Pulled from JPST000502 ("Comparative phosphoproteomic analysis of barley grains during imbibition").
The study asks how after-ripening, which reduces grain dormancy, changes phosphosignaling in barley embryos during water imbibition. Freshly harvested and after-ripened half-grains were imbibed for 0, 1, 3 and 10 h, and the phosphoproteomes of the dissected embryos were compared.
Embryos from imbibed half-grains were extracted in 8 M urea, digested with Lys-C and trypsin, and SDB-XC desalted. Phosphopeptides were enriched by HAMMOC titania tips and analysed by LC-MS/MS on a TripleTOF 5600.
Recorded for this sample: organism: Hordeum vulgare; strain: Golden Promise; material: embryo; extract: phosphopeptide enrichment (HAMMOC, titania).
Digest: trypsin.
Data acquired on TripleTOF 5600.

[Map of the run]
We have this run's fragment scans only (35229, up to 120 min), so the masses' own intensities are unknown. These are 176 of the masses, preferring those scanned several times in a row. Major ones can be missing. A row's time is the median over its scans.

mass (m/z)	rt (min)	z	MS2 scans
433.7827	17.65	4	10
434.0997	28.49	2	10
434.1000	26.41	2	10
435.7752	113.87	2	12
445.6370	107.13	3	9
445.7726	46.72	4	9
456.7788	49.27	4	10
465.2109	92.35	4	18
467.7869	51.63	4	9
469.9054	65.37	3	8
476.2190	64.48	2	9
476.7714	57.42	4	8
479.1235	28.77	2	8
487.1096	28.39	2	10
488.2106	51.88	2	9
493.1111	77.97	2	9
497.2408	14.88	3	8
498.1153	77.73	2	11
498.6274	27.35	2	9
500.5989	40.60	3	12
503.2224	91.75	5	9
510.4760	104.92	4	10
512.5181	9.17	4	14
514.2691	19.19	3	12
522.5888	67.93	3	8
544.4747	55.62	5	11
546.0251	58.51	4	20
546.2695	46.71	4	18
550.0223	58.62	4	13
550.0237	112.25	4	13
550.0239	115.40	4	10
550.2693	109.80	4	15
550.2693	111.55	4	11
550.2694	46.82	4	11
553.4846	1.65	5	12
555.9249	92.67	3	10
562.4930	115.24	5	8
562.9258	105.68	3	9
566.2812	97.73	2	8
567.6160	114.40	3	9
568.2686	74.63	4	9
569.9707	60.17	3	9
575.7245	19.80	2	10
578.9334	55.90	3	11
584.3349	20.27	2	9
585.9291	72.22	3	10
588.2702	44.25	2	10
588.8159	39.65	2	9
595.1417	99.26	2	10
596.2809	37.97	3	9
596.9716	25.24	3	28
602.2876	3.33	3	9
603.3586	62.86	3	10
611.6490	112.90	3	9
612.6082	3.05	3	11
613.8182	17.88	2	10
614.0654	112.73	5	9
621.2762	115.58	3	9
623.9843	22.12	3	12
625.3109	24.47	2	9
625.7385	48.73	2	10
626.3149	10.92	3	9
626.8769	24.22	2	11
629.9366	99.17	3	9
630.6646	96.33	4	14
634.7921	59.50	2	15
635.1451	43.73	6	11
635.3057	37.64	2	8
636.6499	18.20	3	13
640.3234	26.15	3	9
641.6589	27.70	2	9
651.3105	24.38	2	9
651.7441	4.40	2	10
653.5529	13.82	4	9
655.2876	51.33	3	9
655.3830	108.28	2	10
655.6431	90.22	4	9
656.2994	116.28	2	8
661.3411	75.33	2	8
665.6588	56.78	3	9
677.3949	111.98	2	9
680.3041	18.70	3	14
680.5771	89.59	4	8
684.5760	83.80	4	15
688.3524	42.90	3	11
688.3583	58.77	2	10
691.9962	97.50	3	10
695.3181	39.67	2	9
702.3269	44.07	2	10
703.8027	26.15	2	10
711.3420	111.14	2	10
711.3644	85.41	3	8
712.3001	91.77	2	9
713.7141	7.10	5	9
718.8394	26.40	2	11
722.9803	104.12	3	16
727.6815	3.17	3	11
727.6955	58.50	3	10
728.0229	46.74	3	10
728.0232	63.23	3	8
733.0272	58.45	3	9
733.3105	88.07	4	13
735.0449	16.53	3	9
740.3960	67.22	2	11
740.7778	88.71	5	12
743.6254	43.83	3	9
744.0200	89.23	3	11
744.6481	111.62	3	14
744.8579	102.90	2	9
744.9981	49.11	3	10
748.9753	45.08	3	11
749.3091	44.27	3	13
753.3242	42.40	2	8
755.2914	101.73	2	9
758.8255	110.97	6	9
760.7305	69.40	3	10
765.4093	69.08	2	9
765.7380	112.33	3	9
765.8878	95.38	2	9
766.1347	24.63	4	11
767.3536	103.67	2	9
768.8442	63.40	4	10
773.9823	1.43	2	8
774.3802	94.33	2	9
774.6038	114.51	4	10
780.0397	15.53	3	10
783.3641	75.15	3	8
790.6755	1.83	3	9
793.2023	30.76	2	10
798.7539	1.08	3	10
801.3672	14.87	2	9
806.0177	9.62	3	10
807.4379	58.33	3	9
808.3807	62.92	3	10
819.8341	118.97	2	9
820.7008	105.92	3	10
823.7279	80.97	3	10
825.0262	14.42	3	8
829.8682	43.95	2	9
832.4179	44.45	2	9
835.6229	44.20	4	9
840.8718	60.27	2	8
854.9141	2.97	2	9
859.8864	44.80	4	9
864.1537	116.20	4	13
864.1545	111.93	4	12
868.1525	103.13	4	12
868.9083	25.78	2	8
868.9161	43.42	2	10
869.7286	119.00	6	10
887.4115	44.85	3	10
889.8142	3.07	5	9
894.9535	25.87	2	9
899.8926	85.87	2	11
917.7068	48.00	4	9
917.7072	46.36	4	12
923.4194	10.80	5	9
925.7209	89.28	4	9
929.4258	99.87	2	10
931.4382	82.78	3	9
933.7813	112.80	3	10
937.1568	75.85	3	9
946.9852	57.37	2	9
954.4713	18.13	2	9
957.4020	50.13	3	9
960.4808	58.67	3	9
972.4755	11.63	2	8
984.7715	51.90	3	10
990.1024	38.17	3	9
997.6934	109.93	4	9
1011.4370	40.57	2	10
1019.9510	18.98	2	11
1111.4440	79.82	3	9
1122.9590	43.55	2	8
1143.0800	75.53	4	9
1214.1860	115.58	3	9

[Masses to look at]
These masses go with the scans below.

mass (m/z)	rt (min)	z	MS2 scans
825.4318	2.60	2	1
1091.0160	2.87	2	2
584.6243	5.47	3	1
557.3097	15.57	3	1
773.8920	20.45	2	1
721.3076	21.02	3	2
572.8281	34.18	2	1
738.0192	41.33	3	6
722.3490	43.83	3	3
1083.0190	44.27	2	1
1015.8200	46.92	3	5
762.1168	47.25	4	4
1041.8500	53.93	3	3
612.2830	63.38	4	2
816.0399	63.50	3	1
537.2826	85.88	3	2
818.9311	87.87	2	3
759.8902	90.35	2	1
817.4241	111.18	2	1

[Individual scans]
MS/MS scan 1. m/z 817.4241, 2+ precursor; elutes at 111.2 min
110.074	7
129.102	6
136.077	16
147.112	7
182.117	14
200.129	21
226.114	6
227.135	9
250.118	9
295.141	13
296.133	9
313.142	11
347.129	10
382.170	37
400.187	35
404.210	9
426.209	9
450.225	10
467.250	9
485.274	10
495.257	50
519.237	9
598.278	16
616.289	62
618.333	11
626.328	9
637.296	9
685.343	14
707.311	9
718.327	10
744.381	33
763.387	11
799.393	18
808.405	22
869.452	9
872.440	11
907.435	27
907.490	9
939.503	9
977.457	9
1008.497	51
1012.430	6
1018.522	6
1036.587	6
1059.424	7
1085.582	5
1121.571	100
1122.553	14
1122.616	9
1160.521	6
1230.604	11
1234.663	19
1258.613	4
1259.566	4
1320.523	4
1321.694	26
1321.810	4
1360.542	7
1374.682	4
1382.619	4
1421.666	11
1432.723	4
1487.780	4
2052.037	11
Call: SPQSIITYKPDQEK, firm
Peaks accounted for: 147.112 y1; 404.210 y3; 519.237 y4; 616.289 y5; 744.381 y6; 907.435 y7; 1008.497 y8; 1121.571 y9; 1234.663 y10; 1321.694 y11; 313.142 b3; 400.187 b4; 129.102 y1-H2O; 598.278 y5-H2O; 1432.723 y12-NH3; 295.141 b3-H2O; 382.170 b4-H2O; 495.257 b5-H2O; 872.440 b8-H2O; 808.405 parent-H2O++; 136.077 imm Y

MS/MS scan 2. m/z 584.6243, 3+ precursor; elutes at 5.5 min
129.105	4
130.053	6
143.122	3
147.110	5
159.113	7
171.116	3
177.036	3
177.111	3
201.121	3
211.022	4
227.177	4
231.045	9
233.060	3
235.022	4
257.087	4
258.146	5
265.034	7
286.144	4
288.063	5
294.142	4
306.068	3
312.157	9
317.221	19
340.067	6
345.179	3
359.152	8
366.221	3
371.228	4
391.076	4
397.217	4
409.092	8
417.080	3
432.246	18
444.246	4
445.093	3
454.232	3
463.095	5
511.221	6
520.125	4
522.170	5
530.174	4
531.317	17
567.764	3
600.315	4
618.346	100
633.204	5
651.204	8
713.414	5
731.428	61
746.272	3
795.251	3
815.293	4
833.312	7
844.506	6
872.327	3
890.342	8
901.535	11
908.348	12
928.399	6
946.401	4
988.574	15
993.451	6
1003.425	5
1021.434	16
Call: EC[Glutathione]ILSGLLSVDGLK, speculative; else EC[Glutathione]ILSGILSVDGLK, speculative; else EC[Glutathione]IISGLLSVDGLK, speculative
Mass alone cannot separate the I and L versions.
Fragments explained for the leading candidate: 147.110 y1; 317.221 y3; 159.113 y3++; 432.246 y4; 531.317 y5; 618.346 y6; 731.428 y7; 366.221 y7++; 844.506 y8; 901.535 y9; 988.574 y10; 651.204 b3; 908.348 b6; 1021.434 b7; 713.414 y7-H2O; 520.125 b2-H2O; 633.204 b3-H2O; 746.272 b4-H2O; 833.312 b5-H2O; 890.342 b6-H2O; 1003.425 b7-H2O; 227.177 int(IL); 258.146 int(LSG); 371.228 int(ILSG); 522.170 int(C[Glutathione]I)

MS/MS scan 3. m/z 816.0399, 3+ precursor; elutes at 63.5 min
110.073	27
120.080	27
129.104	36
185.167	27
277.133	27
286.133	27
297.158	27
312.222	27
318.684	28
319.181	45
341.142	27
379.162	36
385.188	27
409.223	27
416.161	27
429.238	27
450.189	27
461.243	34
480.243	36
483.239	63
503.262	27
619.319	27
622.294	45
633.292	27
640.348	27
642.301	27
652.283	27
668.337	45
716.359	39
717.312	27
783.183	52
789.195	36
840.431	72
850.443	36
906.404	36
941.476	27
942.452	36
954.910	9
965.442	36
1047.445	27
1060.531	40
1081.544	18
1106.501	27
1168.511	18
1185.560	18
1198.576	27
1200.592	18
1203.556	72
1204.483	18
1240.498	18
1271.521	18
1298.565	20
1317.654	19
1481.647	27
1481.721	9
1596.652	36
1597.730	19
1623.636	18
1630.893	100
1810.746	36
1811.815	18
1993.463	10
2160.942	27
Call: ERGPVEIC[Carbamidomethyl]FDYDDVDAAYRR, good
Peaks accounted for: 318.684 y5++; 850.443 y7; 483.239 y8++; 622.294 y10++; 2160.942 y18; 668.337 b6; 1203.556 b10; 1481.647 b12; 1596.652 b13; 1810.746 b15; 619.319 y5-NH3; 120.080 imm F

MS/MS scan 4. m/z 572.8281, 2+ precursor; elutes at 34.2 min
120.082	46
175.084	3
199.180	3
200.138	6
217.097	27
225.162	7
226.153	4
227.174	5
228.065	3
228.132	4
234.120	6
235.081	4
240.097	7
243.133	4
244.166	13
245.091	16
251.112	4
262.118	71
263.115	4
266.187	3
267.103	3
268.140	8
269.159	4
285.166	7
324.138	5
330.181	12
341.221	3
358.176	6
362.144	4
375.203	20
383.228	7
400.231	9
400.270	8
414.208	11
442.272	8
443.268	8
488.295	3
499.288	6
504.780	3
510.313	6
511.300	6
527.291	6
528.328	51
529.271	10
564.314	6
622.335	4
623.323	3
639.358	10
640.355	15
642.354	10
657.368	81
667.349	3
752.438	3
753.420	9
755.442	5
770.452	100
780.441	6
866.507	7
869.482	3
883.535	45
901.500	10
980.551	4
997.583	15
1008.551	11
Call: FNILNLWPK, firm
Peaks accounted for: 244.166 y2; 657.368 y5; 770.452 y6; 883.535 y7; 442.272 y7++; 997.583 y8; 499.288 y8++; 262.118 b2; 375.203 b3; 488.295 b4; 901.500 b7; 226.153 y2-H2O; 640.355 y5-NH3; 753.420 y6-NH3; 866.507 y7-NH3; 245.091 b2-NH3; 358.176 b3-NH3; 980.551 b8-H2O; 234.120 a2; 564.314 parent-NH3++; 199.180 int(IL-CO); 200.138 int(NI-CO); 227.174 int(IL); 228.132 int(NI); 341.221 int(NIL); 120.082 imm F

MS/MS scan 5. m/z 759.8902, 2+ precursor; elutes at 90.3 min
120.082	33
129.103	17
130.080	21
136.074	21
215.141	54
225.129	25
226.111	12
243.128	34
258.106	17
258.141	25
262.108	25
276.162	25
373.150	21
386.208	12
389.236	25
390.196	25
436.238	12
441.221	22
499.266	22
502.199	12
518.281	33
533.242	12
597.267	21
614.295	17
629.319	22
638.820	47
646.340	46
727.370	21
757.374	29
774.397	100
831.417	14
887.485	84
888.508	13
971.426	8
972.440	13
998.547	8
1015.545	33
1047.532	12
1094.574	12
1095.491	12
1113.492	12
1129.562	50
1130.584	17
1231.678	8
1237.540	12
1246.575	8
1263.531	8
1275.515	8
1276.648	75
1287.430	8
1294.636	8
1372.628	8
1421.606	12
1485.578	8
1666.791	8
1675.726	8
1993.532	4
Call: EIFNQIQQELEK, firm
Peaks accounted for: 389.236 y3; 518.281 y4; 646.340 y5; 774.397 y6; 887.485 y7; 1015.545 y8; 1129.562 y9; 1276.648 y10; 638.820 y10++; 390.196 b3; 129.103 y1-H2O; 258.141 y2-H2O; 629.319 y5-NH3; 757.374 y6-NH3; 499.266 y8-H2O++; 614.295 b5-H2O; 727.370 b6-H2O; 215.141 a2; 258.106 int(QE); 120.082 imm F

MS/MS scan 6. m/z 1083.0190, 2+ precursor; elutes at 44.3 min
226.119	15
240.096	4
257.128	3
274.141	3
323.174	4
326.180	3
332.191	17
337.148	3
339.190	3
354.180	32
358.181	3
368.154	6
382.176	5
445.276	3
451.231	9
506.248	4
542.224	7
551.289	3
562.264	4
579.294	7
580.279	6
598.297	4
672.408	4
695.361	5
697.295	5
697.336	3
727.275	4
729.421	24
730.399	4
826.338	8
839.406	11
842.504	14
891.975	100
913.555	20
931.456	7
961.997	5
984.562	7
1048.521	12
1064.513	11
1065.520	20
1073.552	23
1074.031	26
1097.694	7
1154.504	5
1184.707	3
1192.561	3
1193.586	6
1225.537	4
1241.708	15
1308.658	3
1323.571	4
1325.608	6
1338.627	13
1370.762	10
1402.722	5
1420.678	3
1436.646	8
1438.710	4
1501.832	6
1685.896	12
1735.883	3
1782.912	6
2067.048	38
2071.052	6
Call: S[Phospho]GSAPPSMEGSLAALGNLIGQK, tentative; else SGS[Phospho]APPSMEGSLAALGNLIGQK, tentative
The doubt is over which residue is modified.
Fragments explained for the leading candidate: 332.191 y3; 445.276 y4; 672.408 y6; 729.421 y7; 842.504 y8; 913.555 y9; 1184.707 y12; 1241.708 y13; 1370.762 y14; 1501.832 y15; 1685.896 y17; 1782.912 y18; 891.975 y18++; 961.997 y20-H2O++; 382.176 b5-H3PO4; 697.295 b8-H3PO4; 826.338 b9-H3PO4; 1154.504 b13-H3PO4; 1225.537 b14-H3PO4; 1338.627 b15-H3PO4; 1735.883 b19-H3PO4; 1074.031 parent-H2O++; 542.224 int(PPSME)

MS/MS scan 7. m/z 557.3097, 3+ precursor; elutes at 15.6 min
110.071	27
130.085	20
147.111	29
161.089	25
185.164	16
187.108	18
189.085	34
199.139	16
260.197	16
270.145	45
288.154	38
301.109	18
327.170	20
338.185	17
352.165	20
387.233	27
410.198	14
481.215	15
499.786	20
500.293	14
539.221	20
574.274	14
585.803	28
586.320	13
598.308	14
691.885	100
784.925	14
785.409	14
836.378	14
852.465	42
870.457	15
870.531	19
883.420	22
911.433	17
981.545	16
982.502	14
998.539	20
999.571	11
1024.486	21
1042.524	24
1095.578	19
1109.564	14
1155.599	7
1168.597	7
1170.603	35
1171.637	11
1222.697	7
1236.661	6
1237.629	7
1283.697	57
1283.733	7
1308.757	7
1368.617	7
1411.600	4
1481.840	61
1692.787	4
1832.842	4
Call: TSVVIGDQPDREILK, firm
Peaks accounted for: 147.111 y1; 260.197 y2; 387.233 y6++; 499.786 y8++; 1170.603 y10; 585.803 y10++; 1283.697 y11; 691.885 y12++; 1481.840 y13; 784.925 y14++; 189.085 b2; 288.154 b3; 1168.597 b11; 130.085 y1-NH3; 981.545 y8-NH3; 1095.578 y9-H2O; 270.145 b3-H2O; 161.089 a2; 187.108 int(SV)

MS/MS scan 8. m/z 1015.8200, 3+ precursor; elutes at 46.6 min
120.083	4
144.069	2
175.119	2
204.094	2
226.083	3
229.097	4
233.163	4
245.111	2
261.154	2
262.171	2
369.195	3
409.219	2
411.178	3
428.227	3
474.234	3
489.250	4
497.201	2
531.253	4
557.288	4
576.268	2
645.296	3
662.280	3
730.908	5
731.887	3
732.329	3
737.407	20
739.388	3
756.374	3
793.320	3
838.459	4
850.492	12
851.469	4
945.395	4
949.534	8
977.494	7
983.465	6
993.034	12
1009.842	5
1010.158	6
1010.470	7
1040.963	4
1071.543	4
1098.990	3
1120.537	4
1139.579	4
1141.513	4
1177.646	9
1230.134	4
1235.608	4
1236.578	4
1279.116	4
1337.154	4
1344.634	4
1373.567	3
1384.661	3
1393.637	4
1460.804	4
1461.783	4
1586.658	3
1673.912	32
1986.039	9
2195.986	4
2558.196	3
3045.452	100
Call: IFNNSSGSSS[Phospho]PVDGRPADEVVLPNTLHR, tentative; else IFNNSS[Phospho]GSSSPVDGRPADEVVLPNTLHR, speculative; else IFNNSSGS[Phospho]SSPVDGRPADEVVLPNTLHR, speculative; else IFNNSSGSS[Phospho]SPVDGRPADEVVLPNTLHR, speculative
The doubt is over which residue is modified.
Fragments explained for the leading candidate: 175.119 y1; 737.407 y6; 850.492 y7; 1177.646 y10; 1460.804 y13; 730.908 y13++; 1673.912 y15; 993.034 y18++; 1235.608 y23++; 1279.116 y24++; 489.250 b4; 576.268 b5; 793.320 b15++; 2195.986 b21; 1230.134 y24-H3PO4++; 1384.661 y26-NH3++; 645.296 b6-H2O; 233.163 a2; 1010.158 parent-NH3+++; 3045.452 parent; 428.227 int(VDGR); 120.083 imm F

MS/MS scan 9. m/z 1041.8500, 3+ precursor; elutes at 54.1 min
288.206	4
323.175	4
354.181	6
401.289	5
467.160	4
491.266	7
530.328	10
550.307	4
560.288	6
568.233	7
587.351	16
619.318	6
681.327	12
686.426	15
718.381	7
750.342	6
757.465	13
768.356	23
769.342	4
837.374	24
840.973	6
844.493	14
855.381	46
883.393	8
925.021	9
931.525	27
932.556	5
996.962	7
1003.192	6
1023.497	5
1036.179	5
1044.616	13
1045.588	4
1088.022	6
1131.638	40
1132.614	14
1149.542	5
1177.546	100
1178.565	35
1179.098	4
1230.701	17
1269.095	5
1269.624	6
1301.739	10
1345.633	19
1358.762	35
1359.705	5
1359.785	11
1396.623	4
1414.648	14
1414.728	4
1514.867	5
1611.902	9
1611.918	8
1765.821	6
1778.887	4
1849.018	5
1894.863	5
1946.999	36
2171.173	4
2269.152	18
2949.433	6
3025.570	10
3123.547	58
Call: [Acetyl]-ATTDHLSSPPQPAS[Phospho]PGVGAVSLSSAVGELLR, firm
Peaks accounted for: 288.206 y2; 401.289 y3; 530.328 y4; 587.351 y5; 686.426 y6; 757.465 y7; 844.493 y8; 931.525 y9; 1044.616 y10; 1131.638 y11; 1230.701 y12; 1301.739 y13; 1358.762 y14; 1514.867 y16; 1611.902 y17; 1778.887 y18; 1946.999 y20; 2269.152 y23; 568.233 b5; 681.327 b6; 768.356 b7; 855.381 b8; 1177.546 b11; 1345.633 b13; 883.393 b17++; 996.962 b20++; 1269.095 b26++; 2949.433 b30; 840.973 y18-H3PO4++; 1849.018 y20-H3PO4; 925.021 y20-H3PO4++; 2171.173 y23-H3PO4; 750.342 b7-H2O; 837.374 b8-H2O; 1414.648 b14-H3PO4; 1088.022 b22-H2O++; 1036.179 parent-NH3+++; 3123.547 parent; 491.266 int(PPQPA)

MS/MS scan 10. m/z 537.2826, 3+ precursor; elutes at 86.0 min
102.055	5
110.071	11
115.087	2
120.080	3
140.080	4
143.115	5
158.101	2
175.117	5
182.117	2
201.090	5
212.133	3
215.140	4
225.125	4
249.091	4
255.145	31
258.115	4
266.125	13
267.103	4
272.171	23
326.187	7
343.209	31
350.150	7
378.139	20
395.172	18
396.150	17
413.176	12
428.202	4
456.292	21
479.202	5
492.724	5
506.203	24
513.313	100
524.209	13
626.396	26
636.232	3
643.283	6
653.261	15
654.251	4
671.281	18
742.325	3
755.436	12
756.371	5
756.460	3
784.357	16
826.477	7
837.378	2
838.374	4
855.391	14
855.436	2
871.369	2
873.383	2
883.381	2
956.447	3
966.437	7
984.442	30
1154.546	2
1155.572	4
Call: EEHQFLAELGLAPR, firm
Peaks accounted for: 175.117 y1; 272.171 y2; 343.209 y3; 456.292 y4; 513.313 y5; 626.396 y6; 755.436 y7; 826.477 y8; 396.150 b3; 524.209 b4; 671.281 b5; 784.357 b6; 855.391 b7; 428.202 b7++; 984.442 b8; 492.724 b8++; 1154.546 b10; 255.145 y2-NH3; 378.139 b3-H2O; 506.203 b4-H2O; 653.261 b5-H2O; 654.251 b5-NH3; 837.378 b7-H2O; 838.374 b7-NH3; 966.437 b8-H2O; 102.055 a1; 643.283 a5; 756.371 a6; 956.447 a8; 266.125 int(HQ); 110.071 imm H; 120.080 imm F

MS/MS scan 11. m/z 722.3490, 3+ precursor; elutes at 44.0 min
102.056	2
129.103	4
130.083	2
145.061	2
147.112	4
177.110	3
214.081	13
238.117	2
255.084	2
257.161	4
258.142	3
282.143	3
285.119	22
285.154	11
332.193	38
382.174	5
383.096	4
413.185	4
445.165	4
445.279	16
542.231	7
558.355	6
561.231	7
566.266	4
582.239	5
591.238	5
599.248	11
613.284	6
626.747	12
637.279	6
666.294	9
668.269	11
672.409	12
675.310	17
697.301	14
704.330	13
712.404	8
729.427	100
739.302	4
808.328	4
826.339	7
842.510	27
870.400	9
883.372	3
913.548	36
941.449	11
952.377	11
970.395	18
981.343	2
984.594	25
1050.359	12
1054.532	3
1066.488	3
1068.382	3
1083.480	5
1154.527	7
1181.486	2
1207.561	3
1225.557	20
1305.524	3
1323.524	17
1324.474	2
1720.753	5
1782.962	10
Call: SGS[Phospho]APPSMEGSLAALGNLIGQK, good; else S[Phospho]GSAPPSMEGSLAALGNLIGQK, speculative
The doubt is over which residue is modified.
Fragments explained for the leading candidate: 147.112 y1; 332.193 y3; 445.279 y4; 558.355 y5; 672.409 y6; 729.427 y7; 842.510 y8; 913.548 y9; 984.594 y10; 1782.962 y18; 145.061 b2; 383.096 b4; 981.343 b10; 1068.382 b11; 1323.524 b14; 1720.753 b18; 129.103 y1-H2O; 257.161 y2-H2O; 258.142 y2-NH3; 712.404 y7-NH3; 214.081 b3-H3PO4; 285.119 b4-H3PO4; 382.174 b5-H3PO4; 566.266 b7-H3PO4; 697.301 b8-H3PO4; 826.339 b9-H3PO4; 883.372 b10-H3PO4; 970.395 b11-H3PO4; 1050.359 b11-H2O; 1083.480 b12-H3PO4; 1154.527 b13-H3PO4; 1225.557 b14-H3PO4; 1305.524 b14-H2O; 282.143 int(PPS); 285.154 int(LGN); 413.185 int(PPSM); 542.231 int(PPSME); 599.248 int(PPSMEG); 102.056 imm E

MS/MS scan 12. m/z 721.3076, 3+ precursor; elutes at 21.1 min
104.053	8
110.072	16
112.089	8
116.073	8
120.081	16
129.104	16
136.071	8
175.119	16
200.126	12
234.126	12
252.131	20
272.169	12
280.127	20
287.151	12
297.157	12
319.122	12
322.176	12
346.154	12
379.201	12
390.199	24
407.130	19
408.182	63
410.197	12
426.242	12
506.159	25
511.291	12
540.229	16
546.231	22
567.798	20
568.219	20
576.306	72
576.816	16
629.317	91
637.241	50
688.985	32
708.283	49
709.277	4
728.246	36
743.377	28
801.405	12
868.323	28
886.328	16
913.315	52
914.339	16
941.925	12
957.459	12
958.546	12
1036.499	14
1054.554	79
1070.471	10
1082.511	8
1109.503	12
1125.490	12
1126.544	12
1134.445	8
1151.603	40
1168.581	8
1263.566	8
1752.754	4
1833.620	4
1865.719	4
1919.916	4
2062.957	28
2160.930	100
Call: [Acetyl]-AS[Phospho]PQC[Carbamidomethyl]C[Carbamidomethyl]ANPPTLNPAAGEGK, good
Peaks accounted for: 390.199 y4; 629.317 y7; 743.377 y8; 1054.554 y11; 1151.603 y12; 576.306 y12++; 506.159 b4; 567.798 y12-NH3++; 280.127 b3-H3PO4; 408.182 b4-H3PO4; 568.219 b5-H3PO4; 728.246 b6-H3PO4; 913.315 b8-H3PO4; 297.157 int(PAAG)

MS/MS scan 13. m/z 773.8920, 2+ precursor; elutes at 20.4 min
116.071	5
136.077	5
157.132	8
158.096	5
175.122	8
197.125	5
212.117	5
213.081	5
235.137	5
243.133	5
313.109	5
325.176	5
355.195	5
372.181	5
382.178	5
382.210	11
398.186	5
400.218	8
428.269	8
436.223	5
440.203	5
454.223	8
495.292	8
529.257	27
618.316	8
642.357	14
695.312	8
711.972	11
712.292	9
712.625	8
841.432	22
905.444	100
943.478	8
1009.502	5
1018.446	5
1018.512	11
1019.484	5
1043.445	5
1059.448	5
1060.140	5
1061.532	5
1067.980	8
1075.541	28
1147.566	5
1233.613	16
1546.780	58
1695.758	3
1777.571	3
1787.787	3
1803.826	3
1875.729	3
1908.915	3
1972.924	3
Call: ALESAGLPLGSDAM[Oxidation]AK, good
Peaks accounted for: 436.223 y4; 695.312 y7; 905.444 y9; 1018.512 y10; 1075.541 y11; 1233.613 y13; 529.257 b6; 642.357 b7; 454.223 b5-H2O; 157.132 a2; 1546.780 parent; 243.133 int(LE); 355.195 int(PLGS)

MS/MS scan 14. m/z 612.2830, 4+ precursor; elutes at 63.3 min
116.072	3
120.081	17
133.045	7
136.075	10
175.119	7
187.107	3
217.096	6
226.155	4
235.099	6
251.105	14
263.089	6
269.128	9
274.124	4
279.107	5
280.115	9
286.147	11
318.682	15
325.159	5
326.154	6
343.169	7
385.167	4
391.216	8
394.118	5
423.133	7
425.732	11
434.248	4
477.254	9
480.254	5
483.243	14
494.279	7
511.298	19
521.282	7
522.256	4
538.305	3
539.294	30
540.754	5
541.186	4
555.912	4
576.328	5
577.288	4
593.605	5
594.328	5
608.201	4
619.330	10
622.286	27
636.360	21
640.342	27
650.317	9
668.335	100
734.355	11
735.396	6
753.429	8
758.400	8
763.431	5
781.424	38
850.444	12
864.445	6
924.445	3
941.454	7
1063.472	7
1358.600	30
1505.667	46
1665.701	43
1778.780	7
The same neutral mass as scan 3, at another charge and at about the same time. Shared peaks include scan 3's b6, y5++, y7, y8++ and y10++.
Call: ERGPVEIC[Carbamidomethyl]FDYDDVDAAYRR, firm
Peaks accounted for: 175.119 y1; 494.279 y3; 636.360 y5; 318.682 y5++; 850.444 y7; 425.732 y7++; 483.243 y8++; 540.754 y9++; 622.286 y10++; 1358.600 y11; 1505.667 y12; 1665.701 y13; 555.912 y13+++; 1778.780 y14; 593.605 y14+++; 286.147 b2; 343.169 b3; 539.294 b5; 668.335 b6; 781.424 b7; 391.216 b7++; 941.454 b8; 477.254 y3-NH3; 619.330 y5-NH3; 734.355 y6-NH3; 1063.472 y9-NH3; 269.128 b2-NH3; 325.159 b3-H2O; 521.282 b5-H2O; 650.317 b6-H2O; 326.154 b6-NH3++; 511.298 a5; 640.342 a6; 753.429 a7; 274.124 int(IC[Carbamidomethyl]); 423.133 int(C[Carbamidomethyl]FD); 120.081 imm F; 133.045 imm C(cam); 136.075 imm Y

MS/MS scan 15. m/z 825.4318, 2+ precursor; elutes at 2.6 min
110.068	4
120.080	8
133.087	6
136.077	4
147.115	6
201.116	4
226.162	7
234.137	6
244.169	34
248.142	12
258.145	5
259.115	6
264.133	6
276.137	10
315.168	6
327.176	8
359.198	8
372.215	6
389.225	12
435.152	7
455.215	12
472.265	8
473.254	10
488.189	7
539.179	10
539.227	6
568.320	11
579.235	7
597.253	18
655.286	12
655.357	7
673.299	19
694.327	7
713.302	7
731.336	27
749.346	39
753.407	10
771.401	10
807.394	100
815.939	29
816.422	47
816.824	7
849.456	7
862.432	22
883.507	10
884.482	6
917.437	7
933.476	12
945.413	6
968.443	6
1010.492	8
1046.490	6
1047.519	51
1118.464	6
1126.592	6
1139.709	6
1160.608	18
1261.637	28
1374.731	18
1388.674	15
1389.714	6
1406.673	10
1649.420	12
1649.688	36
Call: QFLTLNALNEFDPK, firm
Peaks accounted for: 147.115 y1; 244.169 y2; 359.198 y3; 749.346 y6; 862.432 y7; 933.476 y8; 1047.519 y9; 1160.608 y10; 1261.637 y11; 1374.731 y12; 276.137 b2; 389.225 b3; 1406.673 b12; 731.336 y6-H2O; 472.265 b4-H2O; 771.401 b7-NH3; 883.507 b8-H2O; 884.482 b8-NH3; 1126.592 b10-H2O; 1388.674 b12-H2O; 248.142 a2; 816.422 parent-H2O++; 120.080 imm F

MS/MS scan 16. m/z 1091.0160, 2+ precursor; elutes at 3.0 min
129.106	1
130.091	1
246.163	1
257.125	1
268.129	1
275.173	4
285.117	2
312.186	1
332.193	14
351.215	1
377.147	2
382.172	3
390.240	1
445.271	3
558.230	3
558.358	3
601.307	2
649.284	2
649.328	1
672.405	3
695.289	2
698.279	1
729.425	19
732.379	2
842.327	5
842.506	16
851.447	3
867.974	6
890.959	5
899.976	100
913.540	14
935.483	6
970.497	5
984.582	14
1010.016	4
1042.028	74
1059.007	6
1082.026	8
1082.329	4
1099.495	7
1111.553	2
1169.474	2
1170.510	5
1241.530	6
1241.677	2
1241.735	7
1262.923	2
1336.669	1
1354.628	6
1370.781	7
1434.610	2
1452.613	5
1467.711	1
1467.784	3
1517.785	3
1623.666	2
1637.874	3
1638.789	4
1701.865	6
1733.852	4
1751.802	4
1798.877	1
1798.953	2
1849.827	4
Compared with scan 11, the neutral mass is about 15.99 Da heavier. Recurring here: scan 11's y3, y4, y5, y6, y7, y8, y9 and y10. Shifted by that mass: scan 11's y18 to 1798.953.
Call: SGS[Phospho]APPSM[Oxidation]EGSLAALGNLIGQK, tentative; else S[Phospho]GSAPPSM[Oxidation]EGSLAALGNLIGQK, tentative
The doubt is over which residue is modified.
Fragments explained for the leading candidate: 275.173 y2; 332.193 y3; 445.271 y4; 558.358 y5; 672.405 y6; 729.425 y7; 842.506 y8; 913.540 y9; 984.582 y10; 1241.735 y13; 1370.781 y14; 1517.785 y15; 1701.865 y17; 851.447 y17++; 1798.953 y18; 899.976 y18++; 935.483 y19++; 1452.613 b15; 1623.666 b17; 1849.827 b19; 1637.874 y17-CH4SO; 867.974 y18-CH4SO++; 890.959 y18-H2O++; 285.117 b4-H3PO4; 382.172 b5-H3PO4; 842.327 b9-H3PO4; 1170.510 b13-H3PO4; 1241.530 b14-H3PO4; 1354.628 b15-H3PO4; 1434.610 b15-H2O; 1638.789 b18-H3PO4; 1042.028 parent-H3PO4++; 1082.026 parent-H2O++

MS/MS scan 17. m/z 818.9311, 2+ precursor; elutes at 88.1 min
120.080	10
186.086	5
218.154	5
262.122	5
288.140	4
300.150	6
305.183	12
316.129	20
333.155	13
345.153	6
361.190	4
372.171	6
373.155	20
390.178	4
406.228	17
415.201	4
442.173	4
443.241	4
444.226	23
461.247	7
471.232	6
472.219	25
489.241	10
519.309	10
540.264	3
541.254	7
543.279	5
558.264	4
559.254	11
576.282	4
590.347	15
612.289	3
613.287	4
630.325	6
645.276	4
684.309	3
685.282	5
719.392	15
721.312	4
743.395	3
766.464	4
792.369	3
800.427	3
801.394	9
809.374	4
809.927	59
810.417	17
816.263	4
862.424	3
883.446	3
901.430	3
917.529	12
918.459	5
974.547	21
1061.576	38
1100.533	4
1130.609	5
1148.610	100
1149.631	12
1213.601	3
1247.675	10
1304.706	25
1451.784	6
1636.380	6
Call: QGFGVSSGVVEAITSAK, firm
Peaks accounted for: 305.183 y3; 406.228 y4; 519.309 y5; 590.347 y6; 719.392 y7; 917.529 y9; 974.547 y10; 1061.576 y11; 1148.610 y12; 1247.675 y13; 1304.706 y14; 1451.784 y15; 186.086 b2; 333.155 b3; 390.178 b4; 489.241 b5; 576.282 b6; 918.459 b10; 1130.609 y12-H2O; 316.129 b3-NH3; 372.171 b4-H2O; 373.155 b4-NH3; 471.232 b5-H2O; 472.219 b5-NH3; 558.264 b6-H2O; 559.254 b6-NH3; 801.394 b9-H2O; 901.430 b10-NH3; 1100.533 b12-H2O; 1213.601 b13-H2O; 461.247 a5; 809.927 parent-H2O++; 810.417 parent-NH3++; 120.080 imm F

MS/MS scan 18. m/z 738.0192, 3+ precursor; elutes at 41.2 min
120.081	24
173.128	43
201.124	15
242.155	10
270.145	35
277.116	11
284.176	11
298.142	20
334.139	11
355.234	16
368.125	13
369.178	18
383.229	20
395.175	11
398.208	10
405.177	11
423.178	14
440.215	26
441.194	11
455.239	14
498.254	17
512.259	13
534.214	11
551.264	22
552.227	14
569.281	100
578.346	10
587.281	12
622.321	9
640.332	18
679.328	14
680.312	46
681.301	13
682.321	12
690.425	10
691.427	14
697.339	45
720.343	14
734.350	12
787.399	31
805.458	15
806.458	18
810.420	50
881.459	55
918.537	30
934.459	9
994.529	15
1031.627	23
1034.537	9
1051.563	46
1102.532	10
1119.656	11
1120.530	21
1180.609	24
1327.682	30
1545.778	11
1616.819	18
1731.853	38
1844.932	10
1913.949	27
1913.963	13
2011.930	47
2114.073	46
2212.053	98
Call: SLS[Phospho]LDAAFFEGLALQGGGGGHK, good; else S[Phospho]LSLDAAFFEGLALQGGGGGHK, speculative
The doubt is over which residue is modified.
Fragments explained for the leading candidate: 284.176 y2; 398.208 y4; 455.239 y5; 512.259 y6; 569.281 y7; 697.339 y8; 810.420 y9; 881.459 y10; 994.529 y11; 1051.563 y12; 1180.609 y13; 1327.682 y14; 1545.778 y16; 1616.819 y17; 1731.853 y18; 1844.932 y19; 2011.930 y20; 201.124 b2; 368.125 b3; 680.312 y8-NH3; 1034.537 y12-NH3; 1913.949 y20-H3PO4; 270.145 b3-H3PO4; 383.229 b4-H3PO4; 498.254 b5-H3PO4; 640.332 b7-H3PO4; 787.399 b8-H3PO4; 934.459 b9-H3PO4; 1120.530 b11-H3PO4; 173.128 a2; 2212.053 parent; 277.116 int(FE); 334.139 int(FEG); 355.234 int(GLAL); 405.177 int(DAAF); 120.081 imm F

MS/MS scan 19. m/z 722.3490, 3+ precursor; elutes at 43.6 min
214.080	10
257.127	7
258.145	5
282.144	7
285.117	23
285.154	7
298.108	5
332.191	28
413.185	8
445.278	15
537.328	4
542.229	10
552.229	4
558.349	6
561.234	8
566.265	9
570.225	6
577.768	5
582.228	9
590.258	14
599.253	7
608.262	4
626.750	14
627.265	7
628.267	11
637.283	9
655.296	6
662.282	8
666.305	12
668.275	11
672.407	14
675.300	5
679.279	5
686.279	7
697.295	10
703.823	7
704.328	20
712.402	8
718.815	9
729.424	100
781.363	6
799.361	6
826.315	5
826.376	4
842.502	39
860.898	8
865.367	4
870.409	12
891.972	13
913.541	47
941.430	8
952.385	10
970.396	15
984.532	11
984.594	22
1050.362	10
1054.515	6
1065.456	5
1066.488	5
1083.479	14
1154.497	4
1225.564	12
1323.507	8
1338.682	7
Call: S[Phospho]GSAPPSMEGSLAALGNLIGQK, tentative; else SGS[Phospho]APPSMEGSLAALGNLIGQK, tentative
The doubt is over which residue is modified.
Fragments explained for the leading candidate: 332.191 y3; 445.278 y4; 672.407 y6; 729.424 y7; 842.502 y8; 913.541 y9; 984.594 y10; 891.972 y18++; 1323.507 b14; 258.145 y2-NH3; 712.402 y7-NH3; 214.080 b3-H3PO4; 285.117 b4-H3PO4; 566.265 b7-H3PO4; 697.295 b8-H3PO4; 970.396 b11-H3PO4; 1050.362 b11-H2O; 1083.479 b12-H3PO4; 1154.497 b13-H3PO4; 1225.564 b14-H3PO4; 282.144 int(PPS); 285.154 int(LGN); 413.185 int(PPSM); 542.229 int(PPSME)

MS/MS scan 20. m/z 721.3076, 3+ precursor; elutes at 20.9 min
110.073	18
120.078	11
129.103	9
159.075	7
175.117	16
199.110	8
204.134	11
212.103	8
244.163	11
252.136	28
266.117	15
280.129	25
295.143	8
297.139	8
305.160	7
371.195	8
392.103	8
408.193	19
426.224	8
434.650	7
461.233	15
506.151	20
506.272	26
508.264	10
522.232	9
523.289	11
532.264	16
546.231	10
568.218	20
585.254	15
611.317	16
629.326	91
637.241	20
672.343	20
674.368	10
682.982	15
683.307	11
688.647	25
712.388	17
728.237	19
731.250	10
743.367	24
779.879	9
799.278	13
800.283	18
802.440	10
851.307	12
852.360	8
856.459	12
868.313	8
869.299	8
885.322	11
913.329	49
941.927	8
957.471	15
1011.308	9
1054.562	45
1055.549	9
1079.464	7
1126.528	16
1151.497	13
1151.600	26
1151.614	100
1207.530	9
Same precursor as scan 12 and at about the same time. The peaks in common include that scan's y7, y8, y11 and y12.
Call: [Acetyl]-AS[Phospho]PQC[Carbamidomethyl]C[Carbamidomethyl]ANPPTLNPAAGEGK, firm
Peaks accounted for: 204.134 y2; 461.233 y5; 532.264 y6; 629.326 y7; 743.367 y8; 856.459 y9; 1054.562 y11; 1151.600 y12; 1011.308 b8; 129.103 y1-H2O; 611.317 y7-H2O; 280.129 b3-H3PO4; 408.193 b4-H3PO4; 568.218 b5-H3PO4; 728.237 b6-H3PO4; 799.278 b7-H3PO4; 913.329 b8-H3PO4; 688.647 parent-H3PO4+++; 392.103 int(C[Carbamidomethyl]C[Carbamidomethyl]A); 506.151 int(C[Carbamidomethyl]C[Carbamidomethyl]AN); 523.289 int(PPTLN)

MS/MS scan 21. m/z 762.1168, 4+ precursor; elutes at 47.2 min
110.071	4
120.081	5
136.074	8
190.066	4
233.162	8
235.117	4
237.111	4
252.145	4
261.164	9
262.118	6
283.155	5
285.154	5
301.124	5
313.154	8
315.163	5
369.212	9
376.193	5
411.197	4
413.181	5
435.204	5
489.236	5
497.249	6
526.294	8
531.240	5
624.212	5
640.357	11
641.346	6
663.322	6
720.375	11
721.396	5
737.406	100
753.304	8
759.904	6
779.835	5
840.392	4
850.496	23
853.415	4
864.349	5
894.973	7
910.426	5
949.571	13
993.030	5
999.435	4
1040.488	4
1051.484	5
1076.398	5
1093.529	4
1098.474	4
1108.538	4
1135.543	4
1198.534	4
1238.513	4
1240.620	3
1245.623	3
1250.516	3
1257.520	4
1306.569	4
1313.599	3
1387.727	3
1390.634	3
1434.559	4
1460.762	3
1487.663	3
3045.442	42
Call: IFNNSSGSSS[Phospho]PVDGRPADEVVLPNTLHR, tentative; else IFNNSSGS[Phospho]SSPVDGRPADEVVLPNTLHR, speculative; else IFNNSSGSS[Phospho]SPVDGRPADEVVLPNTLHR, speculative; else IFNNS[Phospho]SGSSSPVDGRPADEVVLPNTLHR, speculative
The doubt is over which residue is modified.
Fragments explained for the leading candidate: 640.357 y5; 737.406 y6; 369.212 y6++; 850.496 y7; 949.571 y8; 1460.762 y13; 894.973 y16++; 993.030 y18++; 261.164 b2; 489.236 b4; 663.322 b6; 1257.520 b12; 1098.474 b21++; 720.375 y6-NH3; 1487.663 b15-H3PO4; 233.162 a2; 3045.442 parent; 262.118 int(FN); 313.154 int(PNT); 110.071 imm H; 120.081 imm F

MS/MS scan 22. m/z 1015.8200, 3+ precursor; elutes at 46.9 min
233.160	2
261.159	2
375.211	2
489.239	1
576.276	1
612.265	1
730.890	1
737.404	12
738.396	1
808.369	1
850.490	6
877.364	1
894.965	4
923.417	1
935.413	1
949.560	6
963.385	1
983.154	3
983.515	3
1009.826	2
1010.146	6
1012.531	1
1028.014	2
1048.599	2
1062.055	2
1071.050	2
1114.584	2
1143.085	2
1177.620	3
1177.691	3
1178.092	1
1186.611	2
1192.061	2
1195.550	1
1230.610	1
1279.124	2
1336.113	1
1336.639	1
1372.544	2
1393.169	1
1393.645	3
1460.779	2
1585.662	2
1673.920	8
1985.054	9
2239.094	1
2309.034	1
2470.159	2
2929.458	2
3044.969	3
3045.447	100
Call: IFNNSSGSSS[Phospho]PVDGRPADEVVLPNTLHR, fair; else IFNNSSGSS[Phospho]SPVDGRPADEVVLPNTLHR, speculative
The doubt is over which residue is modified.
Fragments explained for the leading candidate: 737.404 y6; 850.490 y7; 949.560 y8; 1177.691 y10; 1460.779 y13; 730.890 y13++; 1673.920 y15; 894.965 y16++; 1985.054 y18; 2239.094 y20; 1192.061 y22++; 2470.159 y23; 1279.124 y24++; 1336.113 y25++; 1393.169 y26++; 261.159 b2; 489.239 b4; 576.276 b5; 1372.544 b13; 1585.662 b15; 877.364 b17++; 2309.034 b22; 1071.050 y20-H3PO4++; 1114.584 y21-H3PO4++; 1143.085 y22-H3PO4++; 1186.611 y23-H3PO4++; 983.154 parent-H3PO4+++; 1009.826 parent-H2O+++; 1010.146 parent-NH3+++; 3045.447 parent

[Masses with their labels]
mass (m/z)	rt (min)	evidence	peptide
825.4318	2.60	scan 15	QFLTLNALNEFDPK
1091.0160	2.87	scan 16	SGS[Phospho]APPSM[Oxidation]EGSLAALGNLIGQK (site uncertain)
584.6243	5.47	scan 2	EC[Glutathione]ILSGLLSVDGLK (I or L uncertain)
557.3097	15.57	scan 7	TSVVIGDQPDREILK
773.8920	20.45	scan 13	ALESAGLPLGSDAM[Oxidation]AK
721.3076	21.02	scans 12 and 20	[Acetyl]-AS[Phospho]PQC[Carbamidomethyl]C[Carbamidomethyl]ANPPTLNPAAGEGK
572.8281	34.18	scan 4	FNILNLWPK
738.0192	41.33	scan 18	SLS[Phospho]LDAAFFEGLALQGGGGGHK (site uncertain)
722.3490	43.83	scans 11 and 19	SGS[Phospho]APPSMEGSLAALGNLIGQK (site uncertain)
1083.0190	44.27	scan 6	S[Phospho]GSAPPSMEGSLAALGNLIGQK (site uncertain)
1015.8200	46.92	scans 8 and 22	IFNNSSGSSS[Phospho]PVDGRPADEVVLPNTLHR (site uncertain)
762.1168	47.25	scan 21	IFNNSSGSSS[Phospho]PVDGRPADEVVLPNTLHR (uncertain)
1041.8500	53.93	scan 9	[Acetyl]-ATTDHLSSPPQPAS[Phospho]PGVGAVSLSSAVGELLR
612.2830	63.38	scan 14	ERGPVEIC[Carbamidomethyl]FDYDDVDAAYRR
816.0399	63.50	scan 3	ERGPVEIC[Carbamidomethyl]FDYDDVDAAYRR
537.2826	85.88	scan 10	EEHQFLAELGLAPR
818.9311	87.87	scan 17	QGFGVSSGVVEAITSAK
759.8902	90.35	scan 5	EIFNQIQQELEK
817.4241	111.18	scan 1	SPQSIITYKPDQEK